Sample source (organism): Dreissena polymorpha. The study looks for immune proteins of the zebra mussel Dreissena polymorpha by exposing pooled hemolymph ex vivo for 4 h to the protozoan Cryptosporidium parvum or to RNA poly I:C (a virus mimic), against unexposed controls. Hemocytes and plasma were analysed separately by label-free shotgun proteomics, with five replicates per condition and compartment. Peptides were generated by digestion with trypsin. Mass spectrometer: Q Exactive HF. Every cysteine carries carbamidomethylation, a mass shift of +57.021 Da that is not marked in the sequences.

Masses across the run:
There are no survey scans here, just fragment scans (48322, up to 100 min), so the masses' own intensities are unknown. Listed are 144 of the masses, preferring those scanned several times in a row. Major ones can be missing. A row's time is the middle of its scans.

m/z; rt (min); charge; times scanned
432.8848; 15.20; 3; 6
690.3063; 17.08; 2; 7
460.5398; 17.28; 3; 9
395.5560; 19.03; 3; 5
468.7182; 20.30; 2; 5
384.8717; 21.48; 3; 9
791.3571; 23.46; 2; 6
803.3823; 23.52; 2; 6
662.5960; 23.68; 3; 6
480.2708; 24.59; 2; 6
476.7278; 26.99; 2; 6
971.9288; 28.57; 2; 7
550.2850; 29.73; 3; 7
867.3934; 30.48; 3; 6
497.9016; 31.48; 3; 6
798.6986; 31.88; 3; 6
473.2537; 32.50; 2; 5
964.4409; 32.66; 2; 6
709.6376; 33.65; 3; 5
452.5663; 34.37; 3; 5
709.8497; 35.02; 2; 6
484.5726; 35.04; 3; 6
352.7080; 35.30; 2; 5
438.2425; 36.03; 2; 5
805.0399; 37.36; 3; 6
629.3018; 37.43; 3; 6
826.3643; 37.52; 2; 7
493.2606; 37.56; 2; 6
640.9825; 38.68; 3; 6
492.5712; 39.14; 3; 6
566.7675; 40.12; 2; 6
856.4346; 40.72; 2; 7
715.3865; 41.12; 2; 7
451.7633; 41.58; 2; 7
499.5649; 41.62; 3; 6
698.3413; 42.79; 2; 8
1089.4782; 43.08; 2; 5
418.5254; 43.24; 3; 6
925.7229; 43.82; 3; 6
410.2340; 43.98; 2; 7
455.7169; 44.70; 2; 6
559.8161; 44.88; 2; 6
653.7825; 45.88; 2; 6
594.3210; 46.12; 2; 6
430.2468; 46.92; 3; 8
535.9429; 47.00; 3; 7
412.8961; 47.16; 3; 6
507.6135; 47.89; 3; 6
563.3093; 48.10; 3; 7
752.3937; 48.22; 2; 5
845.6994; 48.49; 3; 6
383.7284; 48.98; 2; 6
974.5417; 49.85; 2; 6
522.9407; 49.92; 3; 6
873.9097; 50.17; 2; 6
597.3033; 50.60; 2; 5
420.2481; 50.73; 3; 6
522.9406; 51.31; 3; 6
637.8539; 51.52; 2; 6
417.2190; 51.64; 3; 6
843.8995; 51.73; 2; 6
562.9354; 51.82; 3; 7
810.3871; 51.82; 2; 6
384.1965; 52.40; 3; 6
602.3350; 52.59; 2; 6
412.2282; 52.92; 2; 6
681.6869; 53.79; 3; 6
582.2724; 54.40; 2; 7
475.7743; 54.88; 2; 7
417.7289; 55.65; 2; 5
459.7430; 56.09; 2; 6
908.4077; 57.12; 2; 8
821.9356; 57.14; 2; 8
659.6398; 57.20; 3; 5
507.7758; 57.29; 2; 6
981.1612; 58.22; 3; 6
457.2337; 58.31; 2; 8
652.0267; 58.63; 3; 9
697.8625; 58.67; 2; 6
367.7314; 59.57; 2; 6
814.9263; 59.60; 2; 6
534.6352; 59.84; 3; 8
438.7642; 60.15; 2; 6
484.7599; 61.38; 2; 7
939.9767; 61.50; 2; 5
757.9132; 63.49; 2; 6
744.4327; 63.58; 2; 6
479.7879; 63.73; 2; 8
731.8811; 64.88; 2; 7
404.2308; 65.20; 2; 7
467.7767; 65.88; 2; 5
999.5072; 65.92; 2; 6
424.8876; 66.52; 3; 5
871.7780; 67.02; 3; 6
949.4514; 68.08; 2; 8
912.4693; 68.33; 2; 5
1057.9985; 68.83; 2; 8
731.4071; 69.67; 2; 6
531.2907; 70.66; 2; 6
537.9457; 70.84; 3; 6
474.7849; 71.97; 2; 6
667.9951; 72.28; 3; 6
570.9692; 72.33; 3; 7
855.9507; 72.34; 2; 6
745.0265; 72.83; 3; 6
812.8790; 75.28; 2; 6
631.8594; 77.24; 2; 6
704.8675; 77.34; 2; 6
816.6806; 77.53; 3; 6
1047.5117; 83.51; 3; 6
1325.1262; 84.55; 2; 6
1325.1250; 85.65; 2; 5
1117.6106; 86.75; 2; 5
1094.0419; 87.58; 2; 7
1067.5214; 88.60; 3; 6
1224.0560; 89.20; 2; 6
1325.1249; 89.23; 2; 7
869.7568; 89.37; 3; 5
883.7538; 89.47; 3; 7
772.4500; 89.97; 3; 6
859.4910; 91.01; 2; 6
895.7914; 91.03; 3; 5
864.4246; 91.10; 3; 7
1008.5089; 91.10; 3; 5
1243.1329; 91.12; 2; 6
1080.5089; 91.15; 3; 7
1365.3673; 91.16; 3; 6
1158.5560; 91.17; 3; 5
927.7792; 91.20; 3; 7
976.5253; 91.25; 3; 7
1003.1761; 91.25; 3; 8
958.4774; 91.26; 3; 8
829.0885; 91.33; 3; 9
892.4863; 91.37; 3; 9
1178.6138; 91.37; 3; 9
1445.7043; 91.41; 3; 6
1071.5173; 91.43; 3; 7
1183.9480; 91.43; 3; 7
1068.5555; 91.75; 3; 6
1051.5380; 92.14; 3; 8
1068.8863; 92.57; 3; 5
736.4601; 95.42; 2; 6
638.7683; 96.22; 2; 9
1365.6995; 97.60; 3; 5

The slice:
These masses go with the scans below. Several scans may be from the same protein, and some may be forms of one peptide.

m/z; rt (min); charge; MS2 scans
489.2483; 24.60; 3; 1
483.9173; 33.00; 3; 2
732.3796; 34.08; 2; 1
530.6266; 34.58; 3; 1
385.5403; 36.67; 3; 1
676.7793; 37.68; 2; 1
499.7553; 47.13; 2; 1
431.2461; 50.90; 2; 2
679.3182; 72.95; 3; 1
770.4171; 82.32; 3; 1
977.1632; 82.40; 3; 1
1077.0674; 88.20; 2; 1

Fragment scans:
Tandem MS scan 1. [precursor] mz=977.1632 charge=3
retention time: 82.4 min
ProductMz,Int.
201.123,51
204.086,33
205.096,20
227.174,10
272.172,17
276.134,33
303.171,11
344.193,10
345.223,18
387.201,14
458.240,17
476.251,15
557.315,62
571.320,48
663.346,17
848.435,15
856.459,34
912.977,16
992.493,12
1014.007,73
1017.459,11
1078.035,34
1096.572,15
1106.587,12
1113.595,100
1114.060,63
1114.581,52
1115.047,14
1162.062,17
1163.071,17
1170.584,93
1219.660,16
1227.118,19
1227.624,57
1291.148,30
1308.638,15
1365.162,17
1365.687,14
Interpretation: SLFGAINAQAMNNALSPDTRPWVELGR picked at isotope +1
Estimated probability: 90%
Alternatives: -
Protein: phosphoglycerate dehydrogenase (DPMN_057570, A0A9D4C0G7)
Explained peaks: 345.223 (y3); 856.459 (y7); 1113.595 (y9); 557.315 (y9²⁺); 663.346 (y11²⁺); 912.977 (y16²⁺); 1014.007 (y18²⁺); 1078.035 (y19²⁺); 1170.584 (y21²⁺); 1227.118 (y22²⁺); 1291.148 (y24²⁺); 201.123 (b2); 476.251 (b5); 1096.572 (y9-NH3); 1162.062 (y21-NH3²⁺); 387.201 (b4-H2O); 458.240 (b5-H2O); 571.320 (b6-H2O); 205.096 (internal FG); 276.134 (internal FGA); 1227.624 (y22²⁺ 13C)

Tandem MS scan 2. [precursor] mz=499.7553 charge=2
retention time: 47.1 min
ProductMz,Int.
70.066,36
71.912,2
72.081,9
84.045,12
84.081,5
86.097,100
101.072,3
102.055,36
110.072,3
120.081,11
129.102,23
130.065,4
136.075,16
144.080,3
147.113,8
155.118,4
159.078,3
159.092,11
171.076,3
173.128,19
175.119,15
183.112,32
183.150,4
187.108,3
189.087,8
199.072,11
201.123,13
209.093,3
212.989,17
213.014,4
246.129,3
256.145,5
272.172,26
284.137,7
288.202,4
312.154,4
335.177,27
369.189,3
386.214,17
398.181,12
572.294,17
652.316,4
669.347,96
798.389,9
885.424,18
Interpretation: LSEPWNPR
Estimated probability: 99%
Alternatives: -
Protein: Fibrinogen C-terminal domain-containing protein (DPMN_051349, A0A9D4CHP6)
Explained peaks: 175.119 (y1); 272.172 (y2); 386.214 (y3); 572.294 (y4); 669.347 (y5); 335.177 (y5²⁺); 798.389 (y6); 885.424 (y7); 201.123 (b2); 369.189 (y3-NH3); 652.316 (y5-NH3); 183.112 (b2-H2O); 312.154 (b3-H2O); 173.128 (a2); 256.145 (internal PW-CO); 284.137 (internal PW); 398.181 (internal PWN); 70.066 (imm(P)); 84.045 (imm(E-H2O)); 86.097 (imm(L/I)); 102.055 (imm(E)); 159.092 (imm(W))

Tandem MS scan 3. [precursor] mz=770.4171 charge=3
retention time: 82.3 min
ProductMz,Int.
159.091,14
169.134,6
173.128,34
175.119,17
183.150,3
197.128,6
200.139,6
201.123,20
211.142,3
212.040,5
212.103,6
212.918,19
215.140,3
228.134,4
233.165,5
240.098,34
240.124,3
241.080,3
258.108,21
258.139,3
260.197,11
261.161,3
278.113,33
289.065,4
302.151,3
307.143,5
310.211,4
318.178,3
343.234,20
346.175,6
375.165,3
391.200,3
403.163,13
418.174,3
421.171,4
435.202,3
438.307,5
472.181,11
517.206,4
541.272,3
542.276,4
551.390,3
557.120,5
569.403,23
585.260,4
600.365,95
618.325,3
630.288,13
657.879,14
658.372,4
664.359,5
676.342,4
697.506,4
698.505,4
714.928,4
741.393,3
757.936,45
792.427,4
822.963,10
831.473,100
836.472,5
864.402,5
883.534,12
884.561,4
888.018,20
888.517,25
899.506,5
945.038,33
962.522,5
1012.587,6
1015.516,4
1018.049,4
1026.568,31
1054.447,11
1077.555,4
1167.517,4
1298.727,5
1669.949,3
Interpretation: EQYNIFSIDGILSGQTVIRR
Estimated probability: 90%
Alternatives: -
Protein: Fibrinogen C-terminal domain-containing protein (DPMN_051349, A0A9D4CHP6)
Explained peaks: 175.119 (y1); 600.365 (y11²⁺); 657.879 (y12²⁺); 757.936 (y14²⁺); 831.473 (y15²⁺); 888.018 (y16²⁺); 945.038 (y17²⁺); 1026.568 (y18²⁺); 258.108 (b2); 421.171 (b3); 899.506 (y8-NH3); 1012.587 (y9-NH3); 822.963 (y15-NH3²⁺); 1018.049 (y18-NH3²⁺); 240.098 (b2-H2O); 241.080 (b2-NH3); 403.163 (b3-H2O); 517.206 (b4-H2O); 630.288 (b5-H2O); 173.128 (internal SI-CO); 200.139 (internal NI-CO); 201.123 (internal SI); 228.134 (internal NI); 233.165 (internal IF-CO); 261.161 (internal IF); 278.113 (internal YN); 391.200 (internal YNI); 888.517 (y16²⁺ 13C)

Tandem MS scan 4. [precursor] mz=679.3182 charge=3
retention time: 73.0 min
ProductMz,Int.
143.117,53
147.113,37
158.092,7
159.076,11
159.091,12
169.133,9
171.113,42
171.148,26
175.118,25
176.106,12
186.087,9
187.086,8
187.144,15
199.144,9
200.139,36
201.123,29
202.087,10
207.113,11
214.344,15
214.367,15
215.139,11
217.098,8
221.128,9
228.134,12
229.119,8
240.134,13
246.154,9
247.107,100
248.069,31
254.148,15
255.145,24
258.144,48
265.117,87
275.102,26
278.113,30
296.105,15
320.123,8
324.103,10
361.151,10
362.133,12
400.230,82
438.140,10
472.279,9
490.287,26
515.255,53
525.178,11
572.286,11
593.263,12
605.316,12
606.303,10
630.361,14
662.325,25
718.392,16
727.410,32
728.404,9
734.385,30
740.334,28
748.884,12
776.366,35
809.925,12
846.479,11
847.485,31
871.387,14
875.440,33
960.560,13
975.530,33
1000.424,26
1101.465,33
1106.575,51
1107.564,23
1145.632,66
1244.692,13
Interpretation: EYSCYNLMEKIDTLEK
Estimated probability: 99%
Alternatives: -
Protein: Fibrinogen C-terminal domain-containing protein (DPMN_051349, A0A9D4CHP6)
Explained peaks: 147.113 (y1); 490.287 (y4); 605.316 (y5); 718.392 (y6); 846.479 (y7); 975.530 (y8); 1106.575 (y9); 748.884 (y12²⁺); 258.144 (y2-H2O); 472.279 (y4-H2O); 275.102 (b2-H2O); 362.133 (b3-H2O); 265.117 (a2); 438.140 (internal CYN); 525.178 (internal SCYN)

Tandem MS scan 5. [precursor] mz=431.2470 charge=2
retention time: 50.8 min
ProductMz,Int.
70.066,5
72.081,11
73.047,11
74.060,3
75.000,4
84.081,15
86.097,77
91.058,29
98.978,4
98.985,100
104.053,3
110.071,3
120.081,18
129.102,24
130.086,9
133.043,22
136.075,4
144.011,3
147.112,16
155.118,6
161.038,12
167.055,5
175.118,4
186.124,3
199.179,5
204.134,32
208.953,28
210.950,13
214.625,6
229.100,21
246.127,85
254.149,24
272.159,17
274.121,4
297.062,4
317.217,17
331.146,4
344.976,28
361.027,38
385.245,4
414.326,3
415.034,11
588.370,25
Interpretation: CLGTLLGK
Estimated probability: 98%
Alternatives: -
Protein: phosphoglycerate dehydrogenase (DPMN_057570, A0A9D4C0G7)
Explained peaks: 147.112 (y1); 204.134 (y2); 317.217 (y3); 588.370 (y6); 274.121 (b2); 331.146 (b3); 129.102 (y1-H2O); 130.086 (y1-NH3); 186.124 (y2-H2O); 133.043 (a1); 246.127 (a2); 254.149 (internal LGT-H2O); 272.159 (internal LGT); 385.245 (internal LGTL); 74.060 (imm(T)); 84.081 (imm(K-NH3)); 86.097 (imm(L/I))

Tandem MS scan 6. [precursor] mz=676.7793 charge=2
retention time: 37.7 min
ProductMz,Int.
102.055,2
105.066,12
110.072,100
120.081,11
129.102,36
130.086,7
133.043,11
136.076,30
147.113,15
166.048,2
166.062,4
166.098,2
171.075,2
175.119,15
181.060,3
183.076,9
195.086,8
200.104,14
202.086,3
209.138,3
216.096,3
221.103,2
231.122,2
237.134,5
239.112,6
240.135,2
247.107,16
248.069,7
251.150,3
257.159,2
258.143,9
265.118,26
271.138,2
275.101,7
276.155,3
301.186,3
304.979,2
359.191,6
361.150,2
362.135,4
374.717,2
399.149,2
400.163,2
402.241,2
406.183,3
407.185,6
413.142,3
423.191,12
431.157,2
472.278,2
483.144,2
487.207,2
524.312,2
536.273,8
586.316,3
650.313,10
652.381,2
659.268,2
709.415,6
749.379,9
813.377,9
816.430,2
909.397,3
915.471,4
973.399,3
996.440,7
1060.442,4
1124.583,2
Interpretation: EYSCYNLM(+15.99)EK
Estimated probability: 99%
Alternatives: -
Protein: Fibrinogen C-terminal domain-containing protein (DPMN_051349, A0A9D4CHP6)
Explained peaks: 147.113 (y1); 276.155 (y2); 423.191 (y3); 536.273 (y4); 650.313 (y5); 813.377 (y6); 973.399 (y7); 487.207 (y7²⁺); 1060.442 (y8); 129.102 (y1-H2O); 130.086 (y1-NH3); 258.143 (y2-H2O); 359.191 (y3-CH4SO); 472.278 (y4-CH4SO); 586.316 (y5-CH4SO); 749.379 (y6-CH4SO); 996.440 (y8-CH4SO); 275.101 (b2-H2O); 362.135 (b3-H2O); 102.055 (a1); 265.118 (a2); 133.043 (imm(C(cam))); 136.076 (imm(Y))

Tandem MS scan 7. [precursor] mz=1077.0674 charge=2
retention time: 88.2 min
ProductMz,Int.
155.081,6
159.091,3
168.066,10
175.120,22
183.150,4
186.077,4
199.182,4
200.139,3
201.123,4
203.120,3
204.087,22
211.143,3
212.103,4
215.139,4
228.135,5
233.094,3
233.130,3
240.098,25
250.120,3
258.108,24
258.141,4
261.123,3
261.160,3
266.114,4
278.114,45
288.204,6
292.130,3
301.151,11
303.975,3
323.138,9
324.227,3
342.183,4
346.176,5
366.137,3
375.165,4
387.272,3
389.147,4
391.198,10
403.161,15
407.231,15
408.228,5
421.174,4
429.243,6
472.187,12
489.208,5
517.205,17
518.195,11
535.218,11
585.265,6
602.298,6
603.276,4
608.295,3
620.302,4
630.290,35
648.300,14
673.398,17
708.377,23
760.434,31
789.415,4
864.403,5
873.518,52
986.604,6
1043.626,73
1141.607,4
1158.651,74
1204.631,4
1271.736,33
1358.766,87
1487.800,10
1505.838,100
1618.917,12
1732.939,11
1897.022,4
Compared with scan 3, the neutral mass is about 156.11 Da lighter. Recurring here: that scan's b2, b3 and y1.
Interpretation: EQYNIFSIDGILSGQTVIR
Estimated probability: 99%
Alternatives: -
Protein: Fibrinogen C-terminal domain-containing protein (DPMN_051349, A0A9D4CHP6)
Explained peaks: 175.120 (y1); 288.204 (y2); 387.272 (y3); 673.398 (y6); 760.434 (y7); 873.518 (y8); 986.604 (y9); 1043.626 (y10); 1158.651 (y11); 1271.736 (y12); 1358.766 (y13); 1505.838 (y14); 1618.917 (y15); 258.108 (b2); 421.174 (b3); 535.218 (b4); 648.300 (b5); 240.098 (b2-H2O); 403.161 (b3-H2O); 517.205 (b4-H2O); 518.195 (b4-NH3); 630.290 (b5-H2O); 620.302 (a5); 200.139 (internal NI-CO); 201.123 (internal SI); 228.135 (internal NI); 250.120 (internal YN-CO); 261.160 (internal IF); 278.114 (internal YN); 292.130 (internal QY); 391.198 (internal YNI)

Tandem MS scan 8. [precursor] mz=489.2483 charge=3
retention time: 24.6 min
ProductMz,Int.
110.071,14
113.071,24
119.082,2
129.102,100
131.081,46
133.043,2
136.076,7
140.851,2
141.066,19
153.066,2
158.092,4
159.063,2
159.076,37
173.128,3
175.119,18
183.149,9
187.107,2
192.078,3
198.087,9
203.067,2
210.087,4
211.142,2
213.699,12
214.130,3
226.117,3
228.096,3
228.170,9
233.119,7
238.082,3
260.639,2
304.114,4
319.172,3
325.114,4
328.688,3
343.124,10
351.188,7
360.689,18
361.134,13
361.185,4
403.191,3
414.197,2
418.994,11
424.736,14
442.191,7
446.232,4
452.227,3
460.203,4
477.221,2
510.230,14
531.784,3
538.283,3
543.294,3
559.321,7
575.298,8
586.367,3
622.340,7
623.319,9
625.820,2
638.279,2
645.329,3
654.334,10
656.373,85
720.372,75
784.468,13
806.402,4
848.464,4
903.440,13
Interpretation: GTGTSDVKPLTM(+15.99)SR
Estimated probability: 99%
Alternatives: -
Protein: a variant or close relative of Fibrinogen C-terminal domain-containing protein (DPMN_051349, A0A9D4CHP6)
Explained peaks: 175.119 (y1); 510.230 (y4); 623.319 (y5); 720.372 (y6); 360.689 (y6²⁺); 848.464 (y7); 424.736 (y7²⁺); 531.784 (y9²⁺); 575.298 (y10²⁺); 625.820 (y11²⁺); 654.334 (y12²⁺); 159.076 (b2); 158.092 (y1-NH3); 446.232 (y4-CH4SO); 559.321 (y5-CH4SO); 656.373 (y6-CH4SO); 328.688 (y6-CH4SO²⁺); 784.468 (y7-CH4SO); 622.340 (y12-CH4SO²⁺); 645.329 (y12-H2O²⁺); 141.066 (b2-H2O); 198.087 (b3-H2O); 131.081 (a2); 304.114 (internal TSD); 361.134 (internal GTSD)

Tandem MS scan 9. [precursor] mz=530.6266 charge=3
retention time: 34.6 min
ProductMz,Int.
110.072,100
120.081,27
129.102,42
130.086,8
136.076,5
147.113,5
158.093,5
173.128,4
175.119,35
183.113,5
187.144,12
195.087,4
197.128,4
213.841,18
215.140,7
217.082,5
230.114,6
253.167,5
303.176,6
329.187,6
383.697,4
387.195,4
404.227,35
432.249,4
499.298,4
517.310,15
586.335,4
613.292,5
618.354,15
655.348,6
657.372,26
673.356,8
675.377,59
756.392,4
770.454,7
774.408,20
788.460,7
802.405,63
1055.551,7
Interpretation: LRQTSSELGTITQR
Estimated probability: 99%
Alternatives: -
Protein: Fibrinogen C-terminal domain-containing protein (DPMN_051349, A0A9D4CHP6)
Explained peaks: 175.119 (y1); 303.176 (y2); 404.227 (y3); 517.310 (y4); 618.354 (y5); 675.377 (y6); 788.460 (y7); 499.298 (b4); 586.335 (b5); 673.356 (b6); 802.405 (b7); 158.093 (y1-NH3); 387.195 (y3-NH3); 657.372 (y6-H2O); 329.187 (y6-H2O²⁺); 770.454 (y7-H2O); 253.167 (b2-NH3); 655.348 (b6-H2O); 1055.551 (b10-H2O); 774.408 (a7); 187.144 (internal TI-CO); 197.128 (internal TI-H2O); 215.140 (internal TI); 217.082 (internal SE); 230.114 (internal QT)

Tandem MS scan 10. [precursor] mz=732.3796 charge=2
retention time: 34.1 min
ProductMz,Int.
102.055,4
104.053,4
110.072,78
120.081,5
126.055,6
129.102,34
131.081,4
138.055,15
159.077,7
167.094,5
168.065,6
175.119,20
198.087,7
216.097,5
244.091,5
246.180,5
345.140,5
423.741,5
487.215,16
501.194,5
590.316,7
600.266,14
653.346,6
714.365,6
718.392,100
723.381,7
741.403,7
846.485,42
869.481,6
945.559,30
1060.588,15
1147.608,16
Interpretation: none found

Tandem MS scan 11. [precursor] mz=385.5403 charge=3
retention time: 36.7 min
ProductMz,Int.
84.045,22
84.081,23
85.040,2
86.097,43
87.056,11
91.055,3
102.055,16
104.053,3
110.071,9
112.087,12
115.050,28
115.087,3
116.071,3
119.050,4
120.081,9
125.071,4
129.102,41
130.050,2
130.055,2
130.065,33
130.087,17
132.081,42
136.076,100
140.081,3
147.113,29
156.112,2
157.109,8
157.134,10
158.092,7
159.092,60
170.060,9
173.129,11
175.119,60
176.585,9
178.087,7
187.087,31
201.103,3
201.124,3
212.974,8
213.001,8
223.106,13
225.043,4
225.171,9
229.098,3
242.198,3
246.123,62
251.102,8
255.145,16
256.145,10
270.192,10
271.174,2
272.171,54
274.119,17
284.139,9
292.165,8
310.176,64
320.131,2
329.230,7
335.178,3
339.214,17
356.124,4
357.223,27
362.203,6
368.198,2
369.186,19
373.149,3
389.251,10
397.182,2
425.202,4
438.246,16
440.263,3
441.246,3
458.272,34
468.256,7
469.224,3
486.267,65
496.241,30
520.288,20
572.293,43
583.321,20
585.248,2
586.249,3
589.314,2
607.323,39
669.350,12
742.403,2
Relative to scan 2, this peptide measures about 156.10 Da heavier. The peaks in common include that scan's y1, y2, y4, y5 and y5²⁺. Shifted by that mass: that scan's b2 to 357.223 (b3 here).
Interpretation: RLSEPWNPR
Estimated probability: 99%
Alternatives: -
Protein: Fibrinogen C-terminal domain-containing protein (DPMN_051349, A0A9D4CHP6)
Explained peaks: 175.119 (y1); 272.171 (y2); 572.293 (y4); 669.350 (y5); 335.178 (y5²⁺); 270.192 (b2); 357.223 (b3); 486.267 (b4); 583.321 (b5); 292.165 (b5²⁺); 157.109 (y1-H2O); 158.092 (y1-NH3); 255.145 (y2-NH3); 369.186 (y3-NH3); 339.214 (b3-H2O); 468.256 (b4-H2O); 242.198 (a2); 329.230 (a3); 458.272 (a4); 84.045 (imm(E-H2O)); 86.097 (imm(L/I)); 87.056 (imm(N)); 102.055 (imm(E)); 112.087 (imm(R-NH3)); 159.092 (imm(W))

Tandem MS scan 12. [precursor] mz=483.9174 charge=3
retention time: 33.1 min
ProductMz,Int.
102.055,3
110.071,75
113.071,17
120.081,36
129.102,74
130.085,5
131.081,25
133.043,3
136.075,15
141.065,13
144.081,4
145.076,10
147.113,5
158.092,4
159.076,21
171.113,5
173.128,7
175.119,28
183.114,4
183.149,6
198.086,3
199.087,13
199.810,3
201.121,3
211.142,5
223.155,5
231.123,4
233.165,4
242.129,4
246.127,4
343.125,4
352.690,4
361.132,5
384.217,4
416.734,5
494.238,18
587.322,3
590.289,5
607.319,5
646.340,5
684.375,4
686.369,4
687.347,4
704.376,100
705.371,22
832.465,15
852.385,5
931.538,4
Against scan 8, this peptide measures about 15.99 Da lighter. Recurring here: that scan's b2 and y1. Moved by the same mass, divided by the ion's charge: scan 8's y4 to 494.238, y5 to 607.319, y6 to 704.376, y6²⁺ to 352.690, y7 to 832.465.
Interpretation: GTGTSDVKPLTMSR
Estimated probability: 99%
Alternatives: -
Protein: a variant or close relative of Fibrinogen C-terminal domain-containing protein (DPMN_051349, A0A9D4CHP6)
Explained peaks: 175.119 (y1); 494.238 (y4); 607.319 (y5); 704.376 (y6); 352.690 (y6²⁺); 832.465 (y7); 416.734 (y7²⁺); 931.538 (y8); 646.340 (y12²⁺); 159.076 (b2); 158.092 (y1-NH3); 590.289 (y5-NH3); 686.369 (y6-H2O); 687.347 (y6-NH3); 141.065 (b2-H2O); 198.086 (b3-H2O); 131.081 (a2); 183.149 (internal PL-CO); 211.142 (internal PL); 361.132 (internal GTSD)

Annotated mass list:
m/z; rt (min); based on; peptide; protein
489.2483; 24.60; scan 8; GTGTSDVKPLTM(+15.99)SR; a variant or close relative of Fibrinogen C-terminal domain-containing protein (A0A9D4CHP6)
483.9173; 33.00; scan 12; GTGTSDVKPLTMSR; a variant or close relative of Fibrinogen C-terminal domain-containing protein (A0A9D4CHP6)
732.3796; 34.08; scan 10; unlabelled; -
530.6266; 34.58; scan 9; LRQTSSELGTITQR; Fibrinogen C-terminal domain-containing protein (A0A9D4CHP6)
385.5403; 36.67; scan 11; RLSEPWNPR; Fibrinogen C-terminal domain-containing protein (A0A9D4CHP6)
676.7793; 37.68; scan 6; EYSCYNLM(+15.99)EK; Fibrinogen C-terminal domain-containing protein (A0A9D4CHP6)
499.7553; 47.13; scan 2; LSEPWNPR; Fibrinogen C-terminal domain-containing protein (A0A9D4CHP6)
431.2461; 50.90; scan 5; CLGTLLGK; phosphoglycerate dehydrogenase (A0A9D4C0G7)
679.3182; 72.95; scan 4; EYSCYNLMEKIDTLEK; Fibrinogen C-terminal domain-containing protein (A0A9D4CHP6)
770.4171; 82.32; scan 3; EQYNIFSIDGILSGQTVIRR; Fibrinogen C-terminal domain-containing protein (A0A9D4CHP6)
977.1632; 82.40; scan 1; SLFGAINAQAMNNALSPDTRPWVELGR picked at isotope +1; phosphoglycerate dehydrogenase (A0A9D4C0G7)
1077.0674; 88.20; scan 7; EQYNIFSIDGILSGQTVIR; Fibrinogen C-terminal domain-containing protein (A0A9D4CHP6)

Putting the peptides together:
- Scans 1 and 5: 2 peptides of phosphoglycerate dehydrogenase (DPMN_057570, A0A9D4C0G7). These scans cover residues 216-250 of its 435 residues.
- Scans 2, 3, 4, 6, 7, 8, 9, 11 and 12: 8 peptides of Fibrinogen C-terminal domain-containing protein (DPMN_051349, A0A9D4CHP6) or of its close relatives.